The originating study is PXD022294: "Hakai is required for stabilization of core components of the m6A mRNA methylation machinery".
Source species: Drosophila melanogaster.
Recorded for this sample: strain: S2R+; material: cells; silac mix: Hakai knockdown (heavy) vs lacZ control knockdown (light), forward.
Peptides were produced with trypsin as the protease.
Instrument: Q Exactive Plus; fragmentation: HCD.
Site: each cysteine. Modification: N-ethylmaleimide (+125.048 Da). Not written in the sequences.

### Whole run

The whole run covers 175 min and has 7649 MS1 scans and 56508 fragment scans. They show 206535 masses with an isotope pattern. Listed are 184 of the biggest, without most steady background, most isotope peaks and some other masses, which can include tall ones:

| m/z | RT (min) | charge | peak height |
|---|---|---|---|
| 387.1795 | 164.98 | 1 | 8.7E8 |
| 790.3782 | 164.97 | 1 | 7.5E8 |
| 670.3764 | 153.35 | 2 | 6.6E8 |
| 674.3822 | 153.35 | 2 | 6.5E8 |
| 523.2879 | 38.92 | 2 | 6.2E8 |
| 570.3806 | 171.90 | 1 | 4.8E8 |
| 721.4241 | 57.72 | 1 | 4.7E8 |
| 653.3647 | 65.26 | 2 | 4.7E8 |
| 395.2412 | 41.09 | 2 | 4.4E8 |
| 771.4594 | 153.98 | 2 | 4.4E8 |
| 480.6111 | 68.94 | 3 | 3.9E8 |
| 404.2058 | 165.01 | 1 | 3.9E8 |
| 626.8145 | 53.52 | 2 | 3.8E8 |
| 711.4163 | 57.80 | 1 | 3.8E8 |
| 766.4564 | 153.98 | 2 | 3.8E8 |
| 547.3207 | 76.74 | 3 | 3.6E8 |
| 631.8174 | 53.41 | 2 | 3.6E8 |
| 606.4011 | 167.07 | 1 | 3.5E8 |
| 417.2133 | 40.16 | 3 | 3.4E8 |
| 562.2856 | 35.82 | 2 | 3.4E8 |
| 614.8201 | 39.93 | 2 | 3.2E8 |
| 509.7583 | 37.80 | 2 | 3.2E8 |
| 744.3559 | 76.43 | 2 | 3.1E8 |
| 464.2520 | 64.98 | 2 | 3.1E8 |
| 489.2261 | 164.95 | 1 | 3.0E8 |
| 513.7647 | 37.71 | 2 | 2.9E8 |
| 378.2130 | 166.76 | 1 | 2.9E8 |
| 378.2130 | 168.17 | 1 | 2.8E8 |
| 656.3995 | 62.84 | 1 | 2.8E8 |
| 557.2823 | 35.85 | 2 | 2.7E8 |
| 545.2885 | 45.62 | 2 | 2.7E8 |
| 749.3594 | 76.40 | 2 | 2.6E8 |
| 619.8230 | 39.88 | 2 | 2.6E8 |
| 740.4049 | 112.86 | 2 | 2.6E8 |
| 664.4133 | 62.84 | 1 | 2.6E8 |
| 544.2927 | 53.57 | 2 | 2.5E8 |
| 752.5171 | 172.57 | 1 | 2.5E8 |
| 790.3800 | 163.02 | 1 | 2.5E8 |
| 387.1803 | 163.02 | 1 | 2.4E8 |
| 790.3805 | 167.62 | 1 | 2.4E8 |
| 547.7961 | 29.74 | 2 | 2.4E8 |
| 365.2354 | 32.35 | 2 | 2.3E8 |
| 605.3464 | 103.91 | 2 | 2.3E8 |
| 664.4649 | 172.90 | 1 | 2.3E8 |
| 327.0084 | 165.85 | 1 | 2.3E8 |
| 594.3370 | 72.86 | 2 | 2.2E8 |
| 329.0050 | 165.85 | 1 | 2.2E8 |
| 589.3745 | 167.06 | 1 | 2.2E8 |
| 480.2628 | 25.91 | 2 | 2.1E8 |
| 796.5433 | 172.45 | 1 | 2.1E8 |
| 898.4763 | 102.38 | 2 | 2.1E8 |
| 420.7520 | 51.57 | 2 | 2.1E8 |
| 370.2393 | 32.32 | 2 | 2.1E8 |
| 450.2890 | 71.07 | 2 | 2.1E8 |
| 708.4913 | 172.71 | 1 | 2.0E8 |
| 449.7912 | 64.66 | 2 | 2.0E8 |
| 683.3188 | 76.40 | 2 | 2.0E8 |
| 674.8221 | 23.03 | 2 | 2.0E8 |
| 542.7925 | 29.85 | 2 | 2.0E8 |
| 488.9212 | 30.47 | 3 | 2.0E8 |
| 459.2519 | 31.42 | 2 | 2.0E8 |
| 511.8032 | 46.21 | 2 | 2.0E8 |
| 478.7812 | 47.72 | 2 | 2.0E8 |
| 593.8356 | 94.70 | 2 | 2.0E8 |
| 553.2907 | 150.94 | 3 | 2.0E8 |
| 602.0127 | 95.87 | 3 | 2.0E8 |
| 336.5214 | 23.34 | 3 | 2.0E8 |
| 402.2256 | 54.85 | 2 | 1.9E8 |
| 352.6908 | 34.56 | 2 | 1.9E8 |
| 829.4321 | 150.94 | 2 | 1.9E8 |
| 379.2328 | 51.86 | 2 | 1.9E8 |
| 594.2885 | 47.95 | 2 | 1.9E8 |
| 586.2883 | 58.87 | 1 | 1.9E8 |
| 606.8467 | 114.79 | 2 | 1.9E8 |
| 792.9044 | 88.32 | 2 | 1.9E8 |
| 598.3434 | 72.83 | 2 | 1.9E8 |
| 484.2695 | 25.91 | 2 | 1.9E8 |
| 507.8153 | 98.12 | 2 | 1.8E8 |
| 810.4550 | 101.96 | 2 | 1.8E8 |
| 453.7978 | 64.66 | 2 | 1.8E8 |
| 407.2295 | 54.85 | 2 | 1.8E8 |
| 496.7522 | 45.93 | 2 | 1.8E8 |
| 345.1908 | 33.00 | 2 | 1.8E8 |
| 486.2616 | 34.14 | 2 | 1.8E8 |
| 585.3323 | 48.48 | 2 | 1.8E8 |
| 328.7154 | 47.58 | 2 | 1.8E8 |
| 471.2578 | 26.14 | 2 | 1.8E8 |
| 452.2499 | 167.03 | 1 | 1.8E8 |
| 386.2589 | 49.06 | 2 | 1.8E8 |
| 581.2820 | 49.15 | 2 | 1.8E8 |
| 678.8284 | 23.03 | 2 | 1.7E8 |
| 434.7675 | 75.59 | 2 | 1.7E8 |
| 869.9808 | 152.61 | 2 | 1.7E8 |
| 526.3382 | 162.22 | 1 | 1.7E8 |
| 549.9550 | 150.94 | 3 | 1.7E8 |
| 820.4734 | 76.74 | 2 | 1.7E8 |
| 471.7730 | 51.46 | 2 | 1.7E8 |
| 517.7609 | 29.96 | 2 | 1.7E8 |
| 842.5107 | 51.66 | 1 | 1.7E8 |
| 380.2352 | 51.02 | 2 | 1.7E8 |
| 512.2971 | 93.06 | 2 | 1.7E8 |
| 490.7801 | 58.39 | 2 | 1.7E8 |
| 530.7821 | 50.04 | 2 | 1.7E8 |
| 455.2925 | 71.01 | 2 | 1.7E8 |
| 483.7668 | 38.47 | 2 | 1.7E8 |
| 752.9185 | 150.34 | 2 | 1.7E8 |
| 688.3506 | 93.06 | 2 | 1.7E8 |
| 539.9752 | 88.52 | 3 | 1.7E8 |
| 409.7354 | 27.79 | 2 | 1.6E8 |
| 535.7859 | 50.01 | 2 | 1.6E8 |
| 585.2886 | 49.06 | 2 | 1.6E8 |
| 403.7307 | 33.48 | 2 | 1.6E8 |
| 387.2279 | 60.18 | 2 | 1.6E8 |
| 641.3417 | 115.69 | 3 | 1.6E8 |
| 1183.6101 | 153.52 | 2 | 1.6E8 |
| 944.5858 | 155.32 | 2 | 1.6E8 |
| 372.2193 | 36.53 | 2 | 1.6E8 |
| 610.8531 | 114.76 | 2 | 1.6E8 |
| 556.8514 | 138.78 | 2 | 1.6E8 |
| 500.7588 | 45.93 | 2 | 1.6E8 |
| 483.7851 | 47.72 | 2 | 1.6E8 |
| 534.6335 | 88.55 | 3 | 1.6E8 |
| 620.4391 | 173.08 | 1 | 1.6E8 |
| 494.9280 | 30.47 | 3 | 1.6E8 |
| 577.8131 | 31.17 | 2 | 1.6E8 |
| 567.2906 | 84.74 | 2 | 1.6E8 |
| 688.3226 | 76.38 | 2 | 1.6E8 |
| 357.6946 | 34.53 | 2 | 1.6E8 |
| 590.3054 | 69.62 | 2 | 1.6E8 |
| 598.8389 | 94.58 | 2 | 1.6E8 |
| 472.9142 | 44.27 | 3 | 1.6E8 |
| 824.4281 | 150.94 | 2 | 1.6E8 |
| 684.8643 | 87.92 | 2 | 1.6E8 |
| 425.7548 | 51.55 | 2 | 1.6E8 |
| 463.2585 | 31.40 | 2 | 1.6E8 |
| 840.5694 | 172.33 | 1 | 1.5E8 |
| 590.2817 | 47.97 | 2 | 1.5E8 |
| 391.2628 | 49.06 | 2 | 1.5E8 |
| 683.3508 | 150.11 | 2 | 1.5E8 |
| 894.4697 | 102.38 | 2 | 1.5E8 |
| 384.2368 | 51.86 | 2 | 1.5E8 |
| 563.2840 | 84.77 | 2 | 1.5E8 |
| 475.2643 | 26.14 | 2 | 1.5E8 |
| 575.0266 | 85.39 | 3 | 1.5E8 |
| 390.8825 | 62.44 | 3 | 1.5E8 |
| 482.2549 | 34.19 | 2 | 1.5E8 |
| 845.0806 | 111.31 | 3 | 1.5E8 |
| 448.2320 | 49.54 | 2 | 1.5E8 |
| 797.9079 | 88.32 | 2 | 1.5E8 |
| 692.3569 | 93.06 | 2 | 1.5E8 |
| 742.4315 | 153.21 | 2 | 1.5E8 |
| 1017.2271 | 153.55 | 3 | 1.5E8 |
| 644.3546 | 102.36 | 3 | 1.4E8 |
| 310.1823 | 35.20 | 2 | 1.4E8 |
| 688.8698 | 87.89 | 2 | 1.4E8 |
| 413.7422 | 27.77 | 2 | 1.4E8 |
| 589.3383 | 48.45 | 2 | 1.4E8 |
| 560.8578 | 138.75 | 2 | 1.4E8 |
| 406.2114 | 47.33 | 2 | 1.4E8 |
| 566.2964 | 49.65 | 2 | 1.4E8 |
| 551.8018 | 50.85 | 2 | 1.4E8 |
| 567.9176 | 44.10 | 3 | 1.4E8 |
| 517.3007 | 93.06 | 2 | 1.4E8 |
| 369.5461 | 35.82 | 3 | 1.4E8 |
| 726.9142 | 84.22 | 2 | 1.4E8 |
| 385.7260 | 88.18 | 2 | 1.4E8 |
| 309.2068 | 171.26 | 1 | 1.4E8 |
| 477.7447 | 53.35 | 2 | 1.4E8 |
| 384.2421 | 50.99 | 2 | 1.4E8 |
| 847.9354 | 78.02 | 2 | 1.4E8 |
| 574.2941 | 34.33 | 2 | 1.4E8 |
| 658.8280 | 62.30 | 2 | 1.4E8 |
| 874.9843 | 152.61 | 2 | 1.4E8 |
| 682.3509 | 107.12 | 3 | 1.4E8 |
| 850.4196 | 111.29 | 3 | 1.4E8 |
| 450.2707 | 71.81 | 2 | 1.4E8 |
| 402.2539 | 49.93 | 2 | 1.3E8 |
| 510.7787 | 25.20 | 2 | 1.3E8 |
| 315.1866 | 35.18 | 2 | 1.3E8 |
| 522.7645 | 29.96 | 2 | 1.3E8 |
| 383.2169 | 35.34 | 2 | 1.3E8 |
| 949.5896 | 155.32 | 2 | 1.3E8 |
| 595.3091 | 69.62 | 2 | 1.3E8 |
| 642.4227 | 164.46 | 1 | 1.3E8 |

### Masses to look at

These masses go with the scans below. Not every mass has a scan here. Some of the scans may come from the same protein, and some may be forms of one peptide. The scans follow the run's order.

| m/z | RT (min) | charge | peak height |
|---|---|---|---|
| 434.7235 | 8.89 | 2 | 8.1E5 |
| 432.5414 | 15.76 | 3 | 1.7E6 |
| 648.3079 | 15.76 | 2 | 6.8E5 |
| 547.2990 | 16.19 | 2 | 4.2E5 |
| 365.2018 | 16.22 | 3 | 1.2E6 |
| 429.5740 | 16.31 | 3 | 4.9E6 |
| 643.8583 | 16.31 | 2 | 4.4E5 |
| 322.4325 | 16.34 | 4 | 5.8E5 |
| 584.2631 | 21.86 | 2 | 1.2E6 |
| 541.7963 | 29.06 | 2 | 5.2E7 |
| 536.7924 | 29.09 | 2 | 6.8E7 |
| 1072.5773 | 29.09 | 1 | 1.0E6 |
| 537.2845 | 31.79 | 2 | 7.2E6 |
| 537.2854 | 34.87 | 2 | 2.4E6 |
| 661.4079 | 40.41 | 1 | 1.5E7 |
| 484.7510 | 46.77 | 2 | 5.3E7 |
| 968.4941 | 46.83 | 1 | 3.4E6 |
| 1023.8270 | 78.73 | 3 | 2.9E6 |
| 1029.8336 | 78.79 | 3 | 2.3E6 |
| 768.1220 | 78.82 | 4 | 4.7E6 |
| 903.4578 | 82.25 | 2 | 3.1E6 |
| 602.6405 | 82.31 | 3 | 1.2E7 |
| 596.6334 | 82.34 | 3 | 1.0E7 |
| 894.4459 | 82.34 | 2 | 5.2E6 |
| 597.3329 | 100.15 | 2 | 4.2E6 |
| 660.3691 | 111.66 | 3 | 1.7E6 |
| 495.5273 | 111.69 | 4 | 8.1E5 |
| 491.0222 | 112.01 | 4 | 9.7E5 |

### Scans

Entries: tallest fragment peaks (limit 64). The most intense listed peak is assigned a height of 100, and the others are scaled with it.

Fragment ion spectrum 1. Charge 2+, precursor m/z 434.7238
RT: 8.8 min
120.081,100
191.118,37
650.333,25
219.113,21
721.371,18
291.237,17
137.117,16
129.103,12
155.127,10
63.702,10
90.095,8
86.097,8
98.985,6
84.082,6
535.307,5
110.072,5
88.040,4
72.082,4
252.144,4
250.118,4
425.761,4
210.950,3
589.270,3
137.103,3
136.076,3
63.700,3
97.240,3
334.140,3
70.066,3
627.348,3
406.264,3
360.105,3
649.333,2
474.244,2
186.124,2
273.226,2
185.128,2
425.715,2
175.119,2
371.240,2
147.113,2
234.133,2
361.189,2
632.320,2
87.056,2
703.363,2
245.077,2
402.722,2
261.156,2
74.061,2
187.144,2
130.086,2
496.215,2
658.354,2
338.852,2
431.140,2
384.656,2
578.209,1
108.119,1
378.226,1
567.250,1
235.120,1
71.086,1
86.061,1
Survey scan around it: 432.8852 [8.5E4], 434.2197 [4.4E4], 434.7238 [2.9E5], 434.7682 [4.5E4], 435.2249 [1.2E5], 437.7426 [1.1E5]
Fragment ions: 88.040 = immonium D, 120.081 = immonium F, 137.117 = y1-H2O, 155.127 = y1, 191.118 = a2, 219.113 = b2, 245.077 = internal-DE, 252.144 = internal-DK(+8.01), 273.226 = y2-H2O, 291.237 = y2, 334.140 = b3, 360.105 = internal-DED, 361.189 = y6 2+, 406.264 = y3, 425.715 = precursor-H2O 2+, 431.140 = internal-ADED, 496.215 = internal-DEDK(+8.01), 535.307 = y4, 578.209 = b5, 632.320 = y5-H2O, 650.333 = y5, 703.363 = y6-H2O, 721.371 = y6
Proposed sequence: FADEDK(+8.01)K(+8.01) [0.99]

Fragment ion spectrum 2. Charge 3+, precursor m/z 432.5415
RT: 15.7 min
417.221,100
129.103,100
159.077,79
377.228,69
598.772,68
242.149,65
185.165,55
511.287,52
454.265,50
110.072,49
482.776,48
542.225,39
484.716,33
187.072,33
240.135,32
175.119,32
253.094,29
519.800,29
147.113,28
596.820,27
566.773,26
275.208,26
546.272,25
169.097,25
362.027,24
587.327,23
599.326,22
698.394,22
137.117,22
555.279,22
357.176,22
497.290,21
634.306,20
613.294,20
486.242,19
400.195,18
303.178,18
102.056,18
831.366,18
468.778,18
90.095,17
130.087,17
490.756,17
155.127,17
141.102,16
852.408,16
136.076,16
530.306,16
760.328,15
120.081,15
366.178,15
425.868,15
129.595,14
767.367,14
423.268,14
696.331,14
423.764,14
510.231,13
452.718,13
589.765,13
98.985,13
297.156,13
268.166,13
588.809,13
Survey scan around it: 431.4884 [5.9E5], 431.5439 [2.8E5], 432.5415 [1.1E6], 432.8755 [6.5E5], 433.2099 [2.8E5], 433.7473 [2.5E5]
Fragment ions: 102.056 = immonium E, 120.081 = immonium F, 129.103 = y1-H2O, 129.595 = y2-NH3 2+, 130.087 = y1-NH3, 147.113 = y1, 159.077 = a2, 187.072 = b2, 275.208 = y2, 490.756 = y8 2+, 546.272 = y9-H2O 2+, 555.279 = y9 2+, 634.306 = y5, 852.408 = y7
Proposed sequence: DAEKFADEDKK [0.99]

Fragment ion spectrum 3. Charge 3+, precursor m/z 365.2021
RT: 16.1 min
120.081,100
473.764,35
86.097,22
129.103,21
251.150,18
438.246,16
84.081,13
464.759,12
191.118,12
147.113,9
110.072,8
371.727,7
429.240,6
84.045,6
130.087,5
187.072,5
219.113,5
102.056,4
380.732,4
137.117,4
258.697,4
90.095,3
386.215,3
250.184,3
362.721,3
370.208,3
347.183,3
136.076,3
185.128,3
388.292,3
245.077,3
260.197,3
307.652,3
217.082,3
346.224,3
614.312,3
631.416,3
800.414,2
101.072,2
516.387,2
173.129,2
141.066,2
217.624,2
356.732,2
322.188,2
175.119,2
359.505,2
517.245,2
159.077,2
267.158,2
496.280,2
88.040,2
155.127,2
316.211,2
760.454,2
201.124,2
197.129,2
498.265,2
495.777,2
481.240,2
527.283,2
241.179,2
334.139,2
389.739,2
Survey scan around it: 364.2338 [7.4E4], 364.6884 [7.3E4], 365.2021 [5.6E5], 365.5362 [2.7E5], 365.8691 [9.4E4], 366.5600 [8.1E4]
Compared with scan 1, the neutral mass is about 225.15 Da heavier. Recurring here: scan 1's b2 and b3. Moved by the same mass, divided by the ion's charge: that scan's y2 to 516.387 (y4 here), y3 to 631.416 (y5 here), y4 to 760.454 (y6 here), y6 2+ to 473.764 (y8 2+ here).
Fragment ions: 84.045 = immonium E-H2O, 84.081 = immonium K-NH3, 86.097 = immonium L/I, 88.040 = immonium D, 102.056 = immonium E, 120.081 = immonium F, 129.103 = y1-H2O, 130.087 = y1-NH3, 147.113 = y1, 159.077 = internal-AD-CO, 187.072 = internal-AD, 191.118 = a2, 217.082 = internal-DE-CO, 219.113 = b2, 245.077 = internal-DE, 250.184 = y4-NH3 2+, 258.697 = y4 2+, 260.197 = y2, 316.211 = y5 2+, 334.139 = b3, 371.727 = y6-H2O 2+, 380.732 = y6 2+, 388.292 = y3, 429.240 = y7-H2O 2+, 438.246 = y7 2+, 464.759 = y8-H2O 2+, 473.764 = y8 2+, 516.387 = y4, 631.416 = y5, 760.454 = y6
Proposed sequence: FADEDKKLK [0.99]

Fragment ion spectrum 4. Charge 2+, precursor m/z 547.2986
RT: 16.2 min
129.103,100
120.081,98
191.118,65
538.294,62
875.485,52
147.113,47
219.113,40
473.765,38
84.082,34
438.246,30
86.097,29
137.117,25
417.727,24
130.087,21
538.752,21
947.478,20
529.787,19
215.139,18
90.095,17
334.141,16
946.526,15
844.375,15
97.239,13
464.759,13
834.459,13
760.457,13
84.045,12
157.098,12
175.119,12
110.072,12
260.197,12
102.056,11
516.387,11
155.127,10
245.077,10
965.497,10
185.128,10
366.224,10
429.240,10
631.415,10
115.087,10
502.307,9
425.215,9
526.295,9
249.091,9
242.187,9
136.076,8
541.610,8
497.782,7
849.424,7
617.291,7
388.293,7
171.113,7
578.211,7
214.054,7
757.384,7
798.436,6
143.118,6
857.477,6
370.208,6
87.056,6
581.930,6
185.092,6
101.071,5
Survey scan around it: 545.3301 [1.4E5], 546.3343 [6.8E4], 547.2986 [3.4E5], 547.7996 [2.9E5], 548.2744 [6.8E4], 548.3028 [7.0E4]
Same neutral mass as scan 3, at another charge and at about the same time. The peaks in common include scan 3's y1, y2, y3, y4, y5, y6, y7 2+ and y8 2+.
Fragment ions: 84.045 = immonium E-H2O, 84.082 = immonium K-NH3, 86.097 = immonium L/I, 102.056 = immonium E, 120.081 = immonium F, 129.103 = y1-H2O, 130.087 = y1-NH3, 147.113 = y1, 191.118 = a2, 219.113 = b2, 242.187 = y2-H2O, 245.077 = internal-DE, 260.197 = y2, 334.141 = b3, 388.293 = y3, 429.240 = y7-H2O 2+, 438.246 = y7 2+, 464.759 = y8-H2O 2+, 473.765 = y8 2+, 516.387 = y4, 538.294 = precursor-H2O 2+, 578.211 = b5, 631.415 = y5, 760.457 = y6, 857.477 = y7-H2O, 875.485 = y7, 946.526 = y8, 947.478 = b8
Proposed sequence: FADEDKKLK [0.99]

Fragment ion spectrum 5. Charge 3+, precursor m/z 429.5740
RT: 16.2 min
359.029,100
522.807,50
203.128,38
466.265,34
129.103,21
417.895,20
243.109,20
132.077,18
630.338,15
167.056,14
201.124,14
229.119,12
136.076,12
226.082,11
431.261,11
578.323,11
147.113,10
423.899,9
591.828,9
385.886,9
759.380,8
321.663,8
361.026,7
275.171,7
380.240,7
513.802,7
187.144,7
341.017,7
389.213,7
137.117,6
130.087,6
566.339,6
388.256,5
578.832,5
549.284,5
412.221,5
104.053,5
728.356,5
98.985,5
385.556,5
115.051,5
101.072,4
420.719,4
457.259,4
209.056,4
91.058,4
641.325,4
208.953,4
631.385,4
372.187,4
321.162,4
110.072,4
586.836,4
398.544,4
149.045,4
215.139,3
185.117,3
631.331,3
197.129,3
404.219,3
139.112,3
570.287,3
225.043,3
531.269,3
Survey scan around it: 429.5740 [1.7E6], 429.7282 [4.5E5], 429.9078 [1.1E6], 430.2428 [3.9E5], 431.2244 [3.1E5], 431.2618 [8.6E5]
Fragment ions: 101.072 = immonium Q, 129.103 = y1-H2O, 130.087 = y1-NH3, 147.113 = y1, 201.124 = y2-NH3, 226.082 = b2-NH3, 243.109 = b2, 275.171 = y3, 380.240 = y7 2+, 388.256 = y4, 423.899 = precursor-NH3 3+, 457.259 = y9-H2O 2+, 466.265 = y9 2+, 513.802 = y10-H2O 2+, 522.807 = y10 2+, 578.323 = y11-NH3 2+, 586.836 = y11 2+
Proposed sequence: NQIGDKDKLGAK [0.99]

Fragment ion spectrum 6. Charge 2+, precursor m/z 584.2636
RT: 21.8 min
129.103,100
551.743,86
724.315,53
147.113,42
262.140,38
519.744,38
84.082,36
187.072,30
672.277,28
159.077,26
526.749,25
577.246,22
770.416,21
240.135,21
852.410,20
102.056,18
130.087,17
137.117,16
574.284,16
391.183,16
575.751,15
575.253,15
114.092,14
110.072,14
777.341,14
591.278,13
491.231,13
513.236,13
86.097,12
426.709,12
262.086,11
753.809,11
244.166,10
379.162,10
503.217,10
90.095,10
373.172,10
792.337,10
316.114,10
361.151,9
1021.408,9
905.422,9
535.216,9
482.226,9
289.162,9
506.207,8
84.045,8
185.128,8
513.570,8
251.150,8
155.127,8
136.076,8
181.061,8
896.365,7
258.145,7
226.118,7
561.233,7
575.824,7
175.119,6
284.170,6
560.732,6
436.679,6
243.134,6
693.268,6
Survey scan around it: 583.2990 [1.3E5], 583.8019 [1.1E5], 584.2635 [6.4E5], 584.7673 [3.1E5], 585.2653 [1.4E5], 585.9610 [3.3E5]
Compared with scan 2, this peptide measures about 128.09 Da lighter. Recurring here: that scan's b2 and y1. Moved by the same mass, divided by the ion's charge: scan 2's y5 to 506.207 (y4 here), y7 to 724.315 (y6 here), y8 2+ to 426.709 (y7 2+ here), y9 2+ to 491.231 (y8 2+ here).
Fragment ions: 84.045 = immonium E-H2O, 84.082 = immonium K-NH3, 102.056 = immonium E, 129.103 = y1-H2O, 130.087 = y1-NH3, 147.113 = y1, 159.077 = a2, 187.072 = b2, 262.140 = y2, 316.114 = b3, 373.172 = y3-H2O, 391.183 = y3, 426.709 = y7 2+, 482.226 = y8-H2O 2+, 491.231 = y8 2+, 506.207 = y4, 526.749 = y9 2+, 575.253 = precursor-H2O 2+, 575.751 = precursor-NH3 2+, 577.246 = y5, 591.278 = b5, 724.315 = y6, 777.341 = b7, 852.410 = y7, 1021.408 = b9
Proposed sequence: DAEKFADEDK [0.99]

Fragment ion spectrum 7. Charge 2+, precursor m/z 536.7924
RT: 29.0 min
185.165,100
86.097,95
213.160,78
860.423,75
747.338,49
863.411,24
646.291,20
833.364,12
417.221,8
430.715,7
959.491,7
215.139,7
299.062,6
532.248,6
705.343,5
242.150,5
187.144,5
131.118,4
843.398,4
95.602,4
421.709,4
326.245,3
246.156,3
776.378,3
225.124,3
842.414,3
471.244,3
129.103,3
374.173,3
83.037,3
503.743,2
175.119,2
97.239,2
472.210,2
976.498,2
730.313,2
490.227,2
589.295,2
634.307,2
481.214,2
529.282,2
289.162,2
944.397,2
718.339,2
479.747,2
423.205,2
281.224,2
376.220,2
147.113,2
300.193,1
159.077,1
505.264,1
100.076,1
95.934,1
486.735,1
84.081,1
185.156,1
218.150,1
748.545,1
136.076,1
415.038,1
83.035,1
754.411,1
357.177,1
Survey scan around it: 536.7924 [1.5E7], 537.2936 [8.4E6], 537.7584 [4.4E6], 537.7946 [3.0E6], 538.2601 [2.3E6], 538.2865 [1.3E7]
Fragment ions: 86.097 = immonium L/I, 175.119 = y1, 185.165 = a2, 187.144 = internal-IT-CO, 213.160 = b2, 215.139 = internal-IT, 289.162 = y2, 326.245 = b3, 374.173 = y6 2+, 417.221 = y3, 421.709 = y7-H2O 2+, 430.715 = y7 2+, 471.244 = y8-H2O 2+, 532.248 = y4, 646.291 = y5, 730.313 = y6-NH3, 747.338 = y6, 842.414 = y7-H2O, 843.398 = y7-NH3, 860.423 = y7, 959.491 = y8
Proposed sequence: IVITNDQNR [0.99]

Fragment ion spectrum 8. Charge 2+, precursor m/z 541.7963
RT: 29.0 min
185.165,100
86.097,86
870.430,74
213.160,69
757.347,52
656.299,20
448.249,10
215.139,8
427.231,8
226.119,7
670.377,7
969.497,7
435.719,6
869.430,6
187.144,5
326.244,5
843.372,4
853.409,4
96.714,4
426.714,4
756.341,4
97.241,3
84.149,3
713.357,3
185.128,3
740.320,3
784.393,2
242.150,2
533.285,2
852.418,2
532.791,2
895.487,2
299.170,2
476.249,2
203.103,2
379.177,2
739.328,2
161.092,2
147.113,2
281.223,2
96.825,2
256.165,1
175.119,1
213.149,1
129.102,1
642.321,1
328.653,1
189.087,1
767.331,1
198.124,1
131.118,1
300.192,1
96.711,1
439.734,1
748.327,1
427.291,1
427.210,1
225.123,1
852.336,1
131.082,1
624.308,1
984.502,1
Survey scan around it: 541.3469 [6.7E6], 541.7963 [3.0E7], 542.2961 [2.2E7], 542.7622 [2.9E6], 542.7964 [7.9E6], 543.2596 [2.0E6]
Relative to scan 7, the neutral mass is about 10.01 Da heavier. The peaks in common include scan 7's b2 and b3. Moved by the same mass: scan 7's y1 to 185.128, y2 to 299.170, y3 to 427.231, y5 to 656.299, y6 to 757.347.
Fragment ions: 86.097 = immonium L/I, 185.128 = y1, 185.165 = a2, 187.144 = internal-IT-CO, 213.160 = b2, 215.139 = internal-IT, 299.170 = y2, 326.244 = b3, 328.653 = y5 2+, 379.177 = y6 2+, 426.714 = y7-H2O 2+, 427.210 = y7-NH3 2+, 427.231 = y3, 427.291 = b4, 435.719 = y7 2+, 476.249 = y8-H2O 2+, 532.791 = precursor-H2O 2+, 533.285 = precursor-NH3 2+, 656.299 = y5, 740.320 = y6-NH3, 757.347 = y6, 852.418 = y7-H2O, 853.409 = y7-NH3, 870.430 = y7, 969.497 = y8
Proposed sequence: IVITNDQNR(+10.01) [0.99]

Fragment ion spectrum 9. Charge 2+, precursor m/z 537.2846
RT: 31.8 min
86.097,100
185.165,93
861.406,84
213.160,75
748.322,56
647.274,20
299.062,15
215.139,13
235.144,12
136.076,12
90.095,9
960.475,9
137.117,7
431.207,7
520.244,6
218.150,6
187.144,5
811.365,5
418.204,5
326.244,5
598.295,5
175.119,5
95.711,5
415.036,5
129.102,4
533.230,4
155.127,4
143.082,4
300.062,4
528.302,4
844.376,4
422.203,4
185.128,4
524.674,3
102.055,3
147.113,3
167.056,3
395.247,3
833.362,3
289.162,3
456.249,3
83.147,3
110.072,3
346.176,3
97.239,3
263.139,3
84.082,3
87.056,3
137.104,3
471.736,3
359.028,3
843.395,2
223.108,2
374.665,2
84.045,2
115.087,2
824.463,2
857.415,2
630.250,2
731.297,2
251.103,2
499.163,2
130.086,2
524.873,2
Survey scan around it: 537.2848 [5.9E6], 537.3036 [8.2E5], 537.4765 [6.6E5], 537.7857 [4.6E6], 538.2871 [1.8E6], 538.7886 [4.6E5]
Compared with scan 7, the neutral mass is about 0.98 Da heavier. Shared peaks include scan 7's b2, b3, y1 and y2. Shifted by that mass, divided by the ion's charge: scan 7's y3 to 418.204, y4 to 533.230, y5 to 647.274, y6 to 748.322, y6 2+ to 374.665.
Fragment ions: 86.097 = immonium L/I, 87.056 = immonium N, 175.119 = y1, 185.165 = a2, 187.144 = internal-IT-CO, 213.160 = b2, 215.139 = internal-IT, 289.162 = y2, 326.244 = b3, 374.665 = y6 2+, 418.204 = y3, 422.203 = y7-H2O 2+, 431.207 = y7 2+, 471.736 = y8-H2O 2+, 533.230 = y4, 630.250 = y5-NH3, 647.274 = y5, 731.297 = y6-NH3, 748.322 = y6, 843.395 = y7-H2O, 844.376 = y7-NH3, 861.406 = y7, 960.475 = y8
Proposed sequence: IVITNDQ(+0.98)NR [0.95]

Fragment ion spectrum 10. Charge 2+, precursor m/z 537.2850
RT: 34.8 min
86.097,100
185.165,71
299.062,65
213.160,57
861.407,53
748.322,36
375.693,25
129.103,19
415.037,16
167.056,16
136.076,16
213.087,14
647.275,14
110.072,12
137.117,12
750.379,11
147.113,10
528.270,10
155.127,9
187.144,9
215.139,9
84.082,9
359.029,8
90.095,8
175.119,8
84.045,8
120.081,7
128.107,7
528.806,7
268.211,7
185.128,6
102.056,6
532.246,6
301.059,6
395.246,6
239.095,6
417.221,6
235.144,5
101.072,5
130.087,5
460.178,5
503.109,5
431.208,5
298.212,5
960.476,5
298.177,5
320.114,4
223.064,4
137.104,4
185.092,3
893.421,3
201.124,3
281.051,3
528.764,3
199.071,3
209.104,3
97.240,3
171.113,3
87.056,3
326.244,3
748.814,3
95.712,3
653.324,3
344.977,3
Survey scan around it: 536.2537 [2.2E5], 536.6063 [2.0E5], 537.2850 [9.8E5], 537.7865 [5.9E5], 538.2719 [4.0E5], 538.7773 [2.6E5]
The same precursor as scan 9, but 3 min later. A modification may sit on another residue here, which would move the fragments between the two sites. The peaks in common include scan 9's b2, b3, y1, y5, y6, y7, y7 2+ and y8.
Fragment ions: 84.045 = immonium Q-NH3, 86.097 = immonium L/I, 87.056 = immonium N, 101.072 = immonium Q, 175.119 = y1, 185.165 = a2, 187.144 = internal-IT-CO, 213.160 = b2, 215.139 = internal-IT, 326.244 = b3, 417.221 = y3, 431.208 = y7 2+, 532.246 = y4, 647.275 = y5, 748.322 = y6, 861.407 = y7, 960.476 = y8
Proposed sequence: IVITN(+0.98)DQNR [0.99]

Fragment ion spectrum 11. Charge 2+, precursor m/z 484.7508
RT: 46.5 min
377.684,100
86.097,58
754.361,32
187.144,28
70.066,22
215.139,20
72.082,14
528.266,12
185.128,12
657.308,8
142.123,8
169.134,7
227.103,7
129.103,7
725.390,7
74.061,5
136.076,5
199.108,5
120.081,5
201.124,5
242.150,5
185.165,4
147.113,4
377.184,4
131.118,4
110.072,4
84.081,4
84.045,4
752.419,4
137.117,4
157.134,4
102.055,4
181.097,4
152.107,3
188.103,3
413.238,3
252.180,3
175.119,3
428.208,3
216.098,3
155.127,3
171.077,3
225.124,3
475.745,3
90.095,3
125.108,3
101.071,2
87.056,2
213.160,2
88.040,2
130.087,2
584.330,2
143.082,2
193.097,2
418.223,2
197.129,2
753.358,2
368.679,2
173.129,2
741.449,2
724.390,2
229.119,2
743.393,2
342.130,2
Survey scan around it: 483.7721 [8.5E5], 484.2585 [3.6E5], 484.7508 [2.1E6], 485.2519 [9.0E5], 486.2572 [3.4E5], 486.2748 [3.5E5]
Fragment ions: 70.066 = immonium P, 74.061 = immonium T, 84.045 = immonium E-H2O, 86.097 = immonium L/I, 88.040 = immonium D, 102.055 = immonium E, 181.097 = internal-TP-H2O, 185.128 = y1, 187.144 = a2, 197.129 = b2-H2O, 199.108 = internal-TP, 201.124 = internal-DI-CO, 215.139 = b2, 227.103 = internal-PE, 229.119 = internal-DI, 342.130 = internal-PED, 368.679 = y6-H2O 2+, 377.684 = y6 2+, 413.238 = y3, 428.208 = y7 2+, 475.745 = precursor-H2O 2+, 528.266 = y4, 657.308 = y5, 754.361 = y6
Proposed sequence: LTPEDIDR(+10.01) [0.99]

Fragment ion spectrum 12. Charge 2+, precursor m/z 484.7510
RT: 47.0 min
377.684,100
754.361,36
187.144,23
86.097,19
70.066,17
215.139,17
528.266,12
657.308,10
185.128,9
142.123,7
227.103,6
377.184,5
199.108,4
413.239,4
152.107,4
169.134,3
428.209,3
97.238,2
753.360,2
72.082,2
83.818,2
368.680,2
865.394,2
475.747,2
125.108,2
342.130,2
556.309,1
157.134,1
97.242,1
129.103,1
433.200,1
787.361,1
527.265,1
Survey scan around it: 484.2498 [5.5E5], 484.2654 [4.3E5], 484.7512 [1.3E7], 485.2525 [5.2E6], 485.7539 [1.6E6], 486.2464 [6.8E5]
Same precursor as scan 11 and at about the same time. Recurring here: scan 11's b2, y1, y3, y4, y5, y6, y6 2+ and y7 2+.
Fragment ions: 70.066 = immonium P, 86.097 = immonium L/I, 185.128 = y1, 187.144 = a2, 199.108 = internal-TP, 215.139 = b2, 227.103 = internal-PE, 342.130 = internal-PED, 368.680 = y6-H2O 2+, 377.684 = y6 2+, 413.239 = y3, 428.209 = y7 2+, 475.747 = precursor-H2O 2+, 528.266 = y4, 657.308 = y5, 754.361 = y6
Proposed sequence: LTPEDIDR(+10.01) [0.99]

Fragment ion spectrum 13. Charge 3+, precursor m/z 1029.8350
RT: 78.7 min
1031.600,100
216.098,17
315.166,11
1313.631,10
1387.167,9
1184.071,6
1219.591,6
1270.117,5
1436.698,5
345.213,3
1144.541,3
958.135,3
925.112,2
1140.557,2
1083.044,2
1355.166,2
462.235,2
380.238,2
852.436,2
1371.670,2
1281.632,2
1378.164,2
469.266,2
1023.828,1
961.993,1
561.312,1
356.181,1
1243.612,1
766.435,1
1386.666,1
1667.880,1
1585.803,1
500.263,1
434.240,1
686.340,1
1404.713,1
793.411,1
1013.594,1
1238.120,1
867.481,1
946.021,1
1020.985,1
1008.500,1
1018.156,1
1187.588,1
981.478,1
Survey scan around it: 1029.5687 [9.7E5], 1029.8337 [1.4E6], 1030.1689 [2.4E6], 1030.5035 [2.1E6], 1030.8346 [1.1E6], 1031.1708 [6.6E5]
Fragment ions: 216.098 = b2, 315.166 = b3, 434.240 = a4, 462.235 = b4, 500.263 = y4, 686.340 = y11 2+, 793.411 = y13 2+, 852.436 = y7, 925.112 = y24 3+, 958.135 = y25 3+, 961.993 = y16 2+, 981.478 = y8, 1008.500 = precursor-CH4SO 3+, 1023.828 = precursor-H2O 3+, 1083.044 = y18 2+, 1140.557 = y19 2+, 1144.541 = y9, 1184.071 = y20 2+, 1187.588 = y21-CH4SO 2+, 1219.591 = y21 2+, 1238.120 = y22-CH4SO 2+, 1243.612 = y10, 1270.117 = y22 2+, 1281.632 = y23-CH4SO 2+, 1313.631 = y23 2+, 1355.166 = y24-CH4SO 2+, 1371.670 = y11, 1378.164 = y24-H2O 2+, 1387.167 = y24 2+, 1436.698 = y25 2+, 1585.803 = y13
Proposed sequence: SQVFSTASDNQHTVTIQVYEGER(+10.01)PM(+15.99)TK(+8.01) [0.99]

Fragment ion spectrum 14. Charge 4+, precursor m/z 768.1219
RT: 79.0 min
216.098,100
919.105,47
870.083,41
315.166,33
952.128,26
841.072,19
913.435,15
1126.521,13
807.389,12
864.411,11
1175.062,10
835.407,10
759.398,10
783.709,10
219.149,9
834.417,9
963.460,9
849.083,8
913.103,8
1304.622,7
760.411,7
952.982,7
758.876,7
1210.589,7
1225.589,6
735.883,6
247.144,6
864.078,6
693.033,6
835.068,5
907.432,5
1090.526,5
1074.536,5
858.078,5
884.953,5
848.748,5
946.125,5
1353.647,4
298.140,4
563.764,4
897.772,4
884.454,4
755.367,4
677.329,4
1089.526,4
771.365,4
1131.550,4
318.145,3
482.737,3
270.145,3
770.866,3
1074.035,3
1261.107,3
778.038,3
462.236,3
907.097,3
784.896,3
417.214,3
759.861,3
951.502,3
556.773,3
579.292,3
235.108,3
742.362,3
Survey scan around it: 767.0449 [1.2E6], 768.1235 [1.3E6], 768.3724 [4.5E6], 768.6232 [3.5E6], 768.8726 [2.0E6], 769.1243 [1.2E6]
Relative to scan 13, the neutral mass is about 18.02 Da lighter. Shared peaks include scan 13's b2, b3 and b4. Shifted by that mass: that scan's y7 to 834.417, y8 to 963.460, y9 to 1126.521, y10 to 1225.589, y11 to 1353.647.
Fragment ions: 216.098 = b2, 219.149 = internal-VF-CO, 235.108 = internal-FS, 247.144 = internal-VF, 298.140 = b3-NH3, 315.166 = b3, 462.236 = b4, 563.764 = y9 2+, 677.329 = y11 2+, 783.709 = y20 3+, 807.389 = y21 3+, 834.417 = y7, 841.072 = y22 3+, 870.083 = y23 3+, 884.454 = y15 2+, 884.953 = y15 2+ 13C, 919.105 = y24 3+, 952.128 = y25 3+, 952.982 = y16 2+, 963.460 = y8, 1074.035 = y18 2+, 1074.536 = y18 2+ 13C, 1126.521 = y9, 1131.550 = y19 2+, 1175.062 = y20 2+, 1210.589 = y21 2+, 1225.589 = y10, 1261.107 = y22 2+, 1304.622 = y23 2+, 1353.647 = y11
Proposed sequence: SQVFSTASDNQHTVTIQVYEGERPM(+15.99)TK [0.99]

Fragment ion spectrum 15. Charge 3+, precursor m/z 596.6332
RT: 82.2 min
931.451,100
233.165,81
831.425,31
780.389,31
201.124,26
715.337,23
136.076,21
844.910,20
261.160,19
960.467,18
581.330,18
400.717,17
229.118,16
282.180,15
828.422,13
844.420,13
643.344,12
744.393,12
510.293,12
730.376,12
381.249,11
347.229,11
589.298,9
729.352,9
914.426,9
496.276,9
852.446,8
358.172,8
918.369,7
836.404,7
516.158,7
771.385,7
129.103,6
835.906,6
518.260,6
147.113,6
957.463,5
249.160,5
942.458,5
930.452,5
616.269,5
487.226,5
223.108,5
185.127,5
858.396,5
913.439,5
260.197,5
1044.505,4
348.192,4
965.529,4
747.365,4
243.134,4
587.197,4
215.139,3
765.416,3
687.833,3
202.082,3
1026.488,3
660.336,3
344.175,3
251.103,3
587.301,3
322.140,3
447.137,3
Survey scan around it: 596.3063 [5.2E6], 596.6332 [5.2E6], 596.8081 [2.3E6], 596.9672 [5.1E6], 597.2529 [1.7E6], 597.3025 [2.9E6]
Fragment ions: 129.103 = y1-H2O, 136.076 = immonium Y, 147.113 = y1, 201.124 = a2, 215.139 = internal-EL-CO, 223.108 = internal-SY-CO, 229.118 = b2, 243.134 = internal-EL, 251.103 = internal-SY, 260.197 = y2, 322.140 = internal-SYA, 347.229 = y3, 358.172 = b6 2+, 487.226 = internal-ESRN, 510.293 = y4, 581.330 = y5, 715.337 = b6, 744.393 = y6, 771.385 = y13-H2O 2+, 780.389 = y13 2+, 828.422 = b7, 831.425 = y7, 835.906 = y14-H2O 2+, 836.404 = y14-NH3 2+, 844.910 = y14 2+, 942.458 = y8-H2O, 957.463 = b8, 960.467 = y8, 1026.488 = b9-H2O, 1044.505 = b9
Proposed sequence: VESRNELESYAYSLK [0.99]

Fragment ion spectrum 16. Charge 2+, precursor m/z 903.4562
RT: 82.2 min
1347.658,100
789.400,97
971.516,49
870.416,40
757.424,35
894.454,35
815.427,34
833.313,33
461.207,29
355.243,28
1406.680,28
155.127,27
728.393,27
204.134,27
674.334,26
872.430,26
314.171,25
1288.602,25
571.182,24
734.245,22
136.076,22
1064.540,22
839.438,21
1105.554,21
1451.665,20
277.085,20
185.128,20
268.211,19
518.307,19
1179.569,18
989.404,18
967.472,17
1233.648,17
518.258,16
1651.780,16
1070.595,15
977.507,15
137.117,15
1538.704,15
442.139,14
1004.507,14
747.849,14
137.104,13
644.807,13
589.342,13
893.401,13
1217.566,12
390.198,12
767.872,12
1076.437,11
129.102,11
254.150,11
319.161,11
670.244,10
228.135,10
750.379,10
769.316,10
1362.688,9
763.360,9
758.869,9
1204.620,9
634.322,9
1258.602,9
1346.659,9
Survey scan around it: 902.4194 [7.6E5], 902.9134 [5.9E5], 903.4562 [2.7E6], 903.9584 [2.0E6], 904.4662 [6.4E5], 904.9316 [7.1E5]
Fragment ions: 136.076 = immonium Y, 137.117 = y1-H2O, 155.127 = y1, 268.211 = y2, 355.243 = y3, 518.307 = y4, 589.342 = y5, 644.807 = b11 2+, 789.400 = y13 2+, 839.438 = y7, 894.454 = precursor-H2O 2+, 967.472 = b8, 1064.540 = y9-NH3, 1217.566 = b10, 1288.602 = b11, 1451.665 = b12, 1538.704 = b13, 1651.780 = b14
Proposed sequence: VESR(+10.01)NELESYAYSLK(+8.01) [0.99]

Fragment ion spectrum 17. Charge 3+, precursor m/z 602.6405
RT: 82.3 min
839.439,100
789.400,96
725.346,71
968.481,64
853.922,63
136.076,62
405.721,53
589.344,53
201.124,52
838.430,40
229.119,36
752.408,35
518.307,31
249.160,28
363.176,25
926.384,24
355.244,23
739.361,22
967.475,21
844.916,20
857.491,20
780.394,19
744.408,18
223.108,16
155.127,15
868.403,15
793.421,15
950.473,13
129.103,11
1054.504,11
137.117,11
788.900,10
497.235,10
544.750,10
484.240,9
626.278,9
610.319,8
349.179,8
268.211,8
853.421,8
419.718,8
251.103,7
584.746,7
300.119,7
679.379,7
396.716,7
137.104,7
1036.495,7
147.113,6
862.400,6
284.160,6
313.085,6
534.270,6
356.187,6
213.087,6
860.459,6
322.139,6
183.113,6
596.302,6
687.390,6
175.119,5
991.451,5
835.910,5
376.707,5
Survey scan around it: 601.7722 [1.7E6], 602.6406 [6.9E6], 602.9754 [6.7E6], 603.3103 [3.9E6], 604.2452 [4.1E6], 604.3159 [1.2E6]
Same neutral mass as scan 16, in a different charge state and at about the same time. The peaks in common include that scan's b8, y1, y2, y3, y4, y5, y7 and y13 2+.
Fragment ions: 136.076 = immonium Y, 137.117 = y1-H2O, 155.127 = y1, 201.124 = a2, 223.108 = internal-SY-CO, 229.119 = b2, 251.103 = internal-SY, 268.211 = y2, 322.139 = internal-SYA, 355.244 = y3, 363.176 = b6 2+, 376.707 = y6 2+, 419.718 = b7 2+, 484.240 = b8 2+, 497.235 = internal-ESR(+10.01)N, 518.307 = y4, 589.344 = y5, 596.302 = b5, 725.346 = b6, 752.408 = y6, 780.394 = y13-H2O 2+, 789.400 = y13 2+, 838.430 = b7, 839.439 = y7, 844.916 = y14-H2O 2+, 853.922 = y14 2+, 950.473 = y8-H2O, 967.475 = b8, 968.481 = y8, 1036.495 = b9-H2O, 1054.504 = b9
Proposed sequence: VESR(+10.01)NELESYAYSLK(+8.01) [0.99]

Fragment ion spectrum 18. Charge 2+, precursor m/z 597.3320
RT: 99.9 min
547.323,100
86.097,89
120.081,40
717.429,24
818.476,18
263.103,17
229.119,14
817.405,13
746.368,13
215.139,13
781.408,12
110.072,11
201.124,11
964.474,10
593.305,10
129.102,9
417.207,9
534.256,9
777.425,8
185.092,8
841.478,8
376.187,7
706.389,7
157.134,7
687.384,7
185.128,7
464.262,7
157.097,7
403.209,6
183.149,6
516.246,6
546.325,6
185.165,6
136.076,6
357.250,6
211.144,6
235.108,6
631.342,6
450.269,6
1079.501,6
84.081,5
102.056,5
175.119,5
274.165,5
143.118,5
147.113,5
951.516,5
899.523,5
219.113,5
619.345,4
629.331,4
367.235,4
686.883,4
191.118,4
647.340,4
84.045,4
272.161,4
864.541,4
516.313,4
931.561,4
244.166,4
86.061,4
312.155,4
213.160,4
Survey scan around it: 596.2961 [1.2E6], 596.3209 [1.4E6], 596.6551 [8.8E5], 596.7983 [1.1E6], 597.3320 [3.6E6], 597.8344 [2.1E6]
Fragment ions: 86.097 = immonium L/I, 120.081 = immonium F, 183.149 = internal-IP-CO, 185.128 = y1, 201.124 = internal-DL-CO, 211.144 = internal-IP, 215.139 = internal-LT, 229.119 = internal-DL, 235.108 = a2, 263.103 = b2, 272.161 = internal-LTG, 274.165 = y5 2+, 376.187 = b3, 450.269 = y4, 516.246 = b5-H2O, 534.256 = b5, 547.323 = y5, 619.345 = a6, 629.331 = b6-H2O, 647.340 = b6, 717.429 = y7, 818.476 = y8, 931.561 = y9
Proposed sequence: FDLTGIPPAPR(+10.01) [0.99]

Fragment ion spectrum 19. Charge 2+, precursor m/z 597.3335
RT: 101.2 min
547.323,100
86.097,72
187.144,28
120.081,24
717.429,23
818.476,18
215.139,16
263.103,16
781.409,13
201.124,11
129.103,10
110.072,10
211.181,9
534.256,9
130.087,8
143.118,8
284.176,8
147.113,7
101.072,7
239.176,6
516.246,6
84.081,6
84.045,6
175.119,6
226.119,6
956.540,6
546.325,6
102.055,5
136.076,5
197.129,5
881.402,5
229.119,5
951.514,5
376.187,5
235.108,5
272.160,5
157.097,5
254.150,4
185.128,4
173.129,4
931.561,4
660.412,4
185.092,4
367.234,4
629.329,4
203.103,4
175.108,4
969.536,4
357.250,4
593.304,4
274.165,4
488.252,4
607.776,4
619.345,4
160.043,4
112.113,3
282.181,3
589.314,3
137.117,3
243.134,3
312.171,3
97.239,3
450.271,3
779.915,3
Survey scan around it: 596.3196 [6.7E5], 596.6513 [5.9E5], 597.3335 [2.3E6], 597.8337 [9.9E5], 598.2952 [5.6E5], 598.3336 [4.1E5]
Same precursor as scan 18. The peaks in common include scan 18's b5, y1, y4, y5, y5 2+, y7, y8 and y9.
Fragment ions: 86.097 = immonium L/I, 120.081 = immonium F, 185.128 = y1, 187.144 = internal-LT-CO, 197.129 = internal-LT-H2O, 201.124 = internal-DL-CO, 215.139 = internal-LT, 229.119 = internal-DL, 235.108 = a2, 254.150 = internal-LTG-H2O, 263.103 = b2, 272.160 = internal-LTG, 274.165 = y5 2+, 282.181 = y2, 376.187 = b3, 450.271 = y4, 516.246 = b5-H2O, 534.256 = b5, 547.323 = y5, 629.329 = b6-H2O, 660.412 = y6, 717.429 = y7, 818.476 = y8, 931.561 = y9
Proposed sequence: FDLTGIPPAPR(+10.01) [0.99]

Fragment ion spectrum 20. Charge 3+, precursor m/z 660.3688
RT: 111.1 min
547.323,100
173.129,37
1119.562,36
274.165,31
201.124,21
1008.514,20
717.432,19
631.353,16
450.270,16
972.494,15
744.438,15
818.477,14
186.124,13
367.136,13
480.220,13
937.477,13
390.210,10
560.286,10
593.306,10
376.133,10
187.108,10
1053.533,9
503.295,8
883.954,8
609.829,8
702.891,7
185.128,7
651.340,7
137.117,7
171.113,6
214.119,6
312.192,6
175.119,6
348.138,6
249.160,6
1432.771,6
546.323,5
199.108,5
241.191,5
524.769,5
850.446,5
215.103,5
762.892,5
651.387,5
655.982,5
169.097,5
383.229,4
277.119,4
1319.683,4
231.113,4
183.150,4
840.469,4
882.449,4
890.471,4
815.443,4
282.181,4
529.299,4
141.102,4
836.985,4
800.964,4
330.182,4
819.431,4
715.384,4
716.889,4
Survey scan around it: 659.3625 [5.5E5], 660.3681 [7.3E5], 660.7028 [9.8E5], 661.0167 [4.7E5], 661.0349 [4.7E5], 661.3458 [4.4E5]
Against scan 19, the neutral mass is about 785.43 Da heavier. The peaks in common include scan 19's y1, y2, y4, y5, y5 2+, y7 and y8. Shifted by that mass: that scan's b5 to 1319.683 (b12 here).
Fragment ions: 185.128 = y1, 274.165 = y5 2+, 282.181 = y2, 367.136 = b3, 450.270 = y4, 480.220 = b4, 524.769 = b9 2+, 547.323 = y5, 593.306 = b5, 651.340 = b12-H2O 2+, 716.889 = b13 2+, 717.432 = y7, 818.477 = y8, 1319.683 = b12, 1432.771 = b13
Proposed sequence: DNHLLGK(+8.01)FDLTGIPPAPR(+10.01) [0.99]

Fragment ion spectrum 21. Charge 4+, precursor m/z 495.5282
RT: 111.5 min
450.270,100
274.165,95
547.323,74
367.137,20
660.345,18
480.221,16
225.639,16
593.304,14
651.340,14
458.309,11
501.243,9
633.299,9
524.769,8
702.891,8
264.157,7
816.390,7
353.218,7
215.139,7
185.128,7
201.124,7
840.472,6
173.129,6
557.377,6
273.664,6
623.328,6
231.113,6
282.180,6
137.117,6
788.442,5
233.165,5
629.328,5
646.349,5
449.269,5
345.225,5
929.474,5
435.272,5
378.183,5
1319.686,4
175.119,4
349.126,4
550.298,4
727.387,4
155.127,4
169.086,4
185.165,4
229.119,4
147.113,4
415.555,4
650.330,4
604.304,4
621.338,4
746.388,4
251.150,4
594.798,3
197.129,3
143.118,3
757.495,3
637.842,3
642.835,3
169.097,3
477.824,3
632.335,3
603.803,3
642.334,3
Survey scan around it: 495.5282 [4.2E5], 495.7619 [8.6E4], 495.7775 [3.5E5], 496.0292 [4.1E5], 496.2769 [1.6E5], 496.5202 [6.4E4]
Same neutral mass as scan 20, in a different charge state and at about the same time. The peaks in common include scan 20's b5, b9 2+, b12, y1, y2, y4, y5 and y5 2+.
Fragment ions: 169.097 = internal-PA, 185.128 = y1, 197.129 = internal-LT-H2O, 201.124 = internal-DL-CO, 215.139 = internal-LT, 225.639 = y4 2+, 229.119 = internal-DL, 251.150 = internal-HL, 274.165 = y5 2+, 282.180 = y2, 349.126 = b3-H2O, 353.218 = y3, 367.137 = b3, 450.270 = y4, 480.221 = b4, 524.769 = b9 2+, 547.323 = y5, 593.304 = b5, 623.328 = b11-NH3 2+, 633.299 = b6-NH3, 650.330 = b6, 651.340 = b12-H2O 2+, 660.345 = b12 2+, 1319.686 = b12
Proposed sequence: DNHLLGK(+8.01)FDLTGIPPAPR(+10.01) [0.99]

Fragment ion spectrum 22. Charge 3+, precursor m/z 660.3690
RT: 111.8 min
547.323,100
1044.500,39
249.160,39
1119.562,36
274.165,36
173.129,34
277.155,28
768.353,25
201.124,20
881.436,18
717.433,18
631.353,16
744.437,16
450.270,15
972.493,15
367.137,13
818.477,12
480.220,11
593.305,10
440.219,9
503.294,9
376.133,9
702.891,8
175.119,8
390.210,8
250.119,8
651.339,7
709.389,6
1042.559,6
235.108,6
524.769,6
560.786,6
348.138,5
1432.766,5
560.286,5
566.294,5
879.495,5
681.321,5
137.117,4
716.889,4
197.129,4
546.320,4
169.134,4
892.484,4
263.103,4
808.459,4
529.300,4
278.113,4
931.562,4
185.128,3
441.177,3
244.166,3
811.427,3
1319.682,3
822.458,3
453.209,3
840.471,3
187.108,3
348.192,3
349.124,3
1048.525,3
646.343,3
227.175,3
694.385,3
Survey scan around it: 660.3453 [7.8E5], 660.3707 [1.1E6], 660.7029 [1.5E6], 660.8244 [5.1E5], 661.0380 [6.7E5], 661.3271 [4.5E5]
Same precursor as scan 20. Recurring here: that scan's b13, b13 2+, y1, y4, y5, y5 2+, y7 and y8.
Fragment ions: 185.128 = y1, 274.165 = y5 2+, 349.124 = b3-H2O, 367.137 = b3, 450.270 = y4, 480.220 = b4, 524.769 = b9 2+, 547.323 = y5, 593.305 = b5, 651.339 = b12-H2O 2+, 716.889 = b13 2+, 717.433 = y7, 818.477 = y8, 931.562 = y9, 1048.525 = b9, 1319.682 = b12, 1432.766 = b13
Proposed sequence: DNHLLGK(+8.01)FDLTGIPPAPR(+10.01) [0.99]

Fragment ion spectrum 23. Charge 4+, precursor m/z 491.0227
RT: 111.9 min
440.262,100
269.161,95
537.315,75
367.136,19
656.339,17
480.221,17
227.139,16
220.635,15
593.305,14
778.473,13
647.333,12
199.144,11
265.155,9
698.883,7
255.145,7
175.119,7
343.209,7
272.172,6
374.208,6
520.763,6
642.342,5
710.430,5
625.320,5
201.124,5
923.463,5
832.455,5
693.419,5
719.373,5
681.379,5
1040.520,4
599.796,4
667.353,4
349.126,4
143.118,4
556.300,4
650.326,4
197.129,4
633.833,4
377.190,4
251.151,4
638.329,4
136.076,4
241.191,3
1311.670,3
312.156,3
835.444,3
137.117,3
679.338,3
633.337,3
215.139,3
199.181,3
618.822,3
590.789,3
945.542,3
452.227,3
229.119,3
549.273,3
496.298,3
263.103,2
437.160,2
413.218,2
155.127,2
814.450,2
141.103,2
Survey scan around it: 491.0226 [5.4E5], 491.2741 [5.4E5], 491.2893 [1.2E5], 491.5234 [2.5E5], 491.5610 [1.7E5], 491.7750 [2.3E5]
Against scan 21, this peptide measures about 18.02 Da lighter. Shared peaks include scan 21's b3, b4, b5 and b6.
Fragment ions: 175.119 = y1, 197.129 = internal-LT-H2O, 201.124 = internal-DL-CO, 215.139 = internal-LT, 220.635 = y4 2+, 229.119 = internal-DL, 251.151 = internal-HL, 255.145 = y2-NH3, 263.103 = internal-FD, 269.161 = y5 2+, 272.172 = y2, 343.209 = y3, 349.126 = b3-H2O, 367.136 = b3, 440.262 = y4, 452.227 = a4, 480.221 = b4, 520.763 = b9 2+, 537.315 = y5, 593.305 = b5, 618.822 = b11-H2O 2+, 647.333 = b12-H2O 2+, 650.326 = b6, 656.339 = b12 2+, 1040.520 = b9, 1311.670 = b12
Proposed sequence: DNHLLGKFDLTGIPPAPR [0.99]

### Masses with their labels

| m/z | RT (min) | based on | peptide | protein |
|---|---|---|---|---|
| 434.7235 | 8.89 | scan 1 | FADEDK(+8.01)K(+8.01) | Hsc70-3 |
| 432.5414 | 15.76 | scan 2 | DAEKFADEDKK | Hsc70-3 |
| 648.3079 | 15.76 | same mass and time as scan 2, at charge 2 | DAEKFADEDKK | Hsc70-3 |
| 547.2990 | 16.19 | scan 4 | FADEDKKLK | Hsc70-3 |
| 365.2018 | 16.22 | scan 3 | FADEDKKLK | Hsc70-3 |
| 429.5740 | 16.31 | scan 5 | NQIGDKDKLGAK | Hsc70-3 |
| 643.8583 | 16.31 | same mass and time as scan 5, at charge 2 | NQIGDKDKLGAK | Hsc70-3 |
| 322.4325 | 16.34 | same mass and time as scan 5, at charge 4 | NQIGDKDKLGAK | Hsc70-3 |
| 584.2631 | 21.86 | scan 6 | DAEKFADEDK | Hsc70-3 |
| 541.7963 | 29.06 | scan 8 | IVITNDQNR(+10.01) | Hsc70-3 |
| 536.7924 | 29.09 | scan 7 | IVITNDQNR | Hsc70-3 |
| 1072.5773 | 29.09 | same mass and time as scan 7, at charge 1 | IVITNDQNR | Hsc70-3 |
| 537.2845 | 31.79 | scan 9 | IVITNDQ(+0.98)NR | Hsc70-3 |
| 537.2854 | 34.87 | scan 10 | IVITN(+0.98)DQNR | Hsc70-3 |
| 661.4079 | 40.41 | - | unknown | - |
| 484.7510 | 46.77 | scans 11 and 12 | LTPEDIDR(+10.01) | Hsc70-3 |
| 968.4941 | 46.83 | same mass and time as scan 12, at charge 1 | LTPEDIDR(+10.01) | Hsc70-3 |
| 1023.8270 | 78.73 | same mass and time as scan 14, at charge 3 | SQVFSTASDNQHTVTIQVYEGERPM(+15.99)TK | Hsc70-3 |
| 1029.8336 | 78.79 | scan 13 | SQVFSTASDNQHTVTIQVYEGER(+10.01)PM(+15.99)TK(+8.01) | Hsc70-3 |
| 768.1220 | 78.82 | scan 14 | SQVFSTASDNQHTVTIQVYEGERPM(+15.99)TK | Hsc70-3 |
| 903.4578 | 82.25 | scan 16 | VESR(+10.01)NELESYAYSLK(+8.01) | Hsc70-3 |
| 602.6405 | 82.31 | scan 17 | VESR(+10.01)NELESYAYSLK(+8.01) | Hsc70-3 |
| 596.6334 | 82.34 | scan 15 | VESRNELESYAYSLK | Hsc70-3 |
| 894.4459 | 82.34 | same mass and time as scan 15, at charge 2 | VESRNELESYAYSLK | Hsc70-3 |
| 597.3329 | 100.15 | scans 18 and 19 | FDLTGIPPAPR(+10.01) | Hsc70-3 |
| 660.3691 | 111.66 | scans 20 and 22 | DNHLLGK(+8.01)FDLTGIPPAPR(+10.01) | Hsc70-3 |
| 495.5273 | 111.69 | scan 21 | DNHLLGK(+8.01)FDLTGIPPAPR(+10.01) | Hsc70-3 |
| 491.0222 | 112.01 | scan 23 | DNHLLGKFDLTGIPPAPR | Hsc70-3 |

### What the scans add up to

- Scans 1, 2, 3, 4, 5, 6, 7, 8, 9, 10, 11, 12, 13, 14, 15, 16, 17, 18, 19, 20, 21, 22 and 23: 11 peptides of Endoplasmic reticulum chaperone BiP (Hsc70-3, P29844). These scans cover residues 448-492, 524-540, 544-556 and 559-585 of its 656 residues.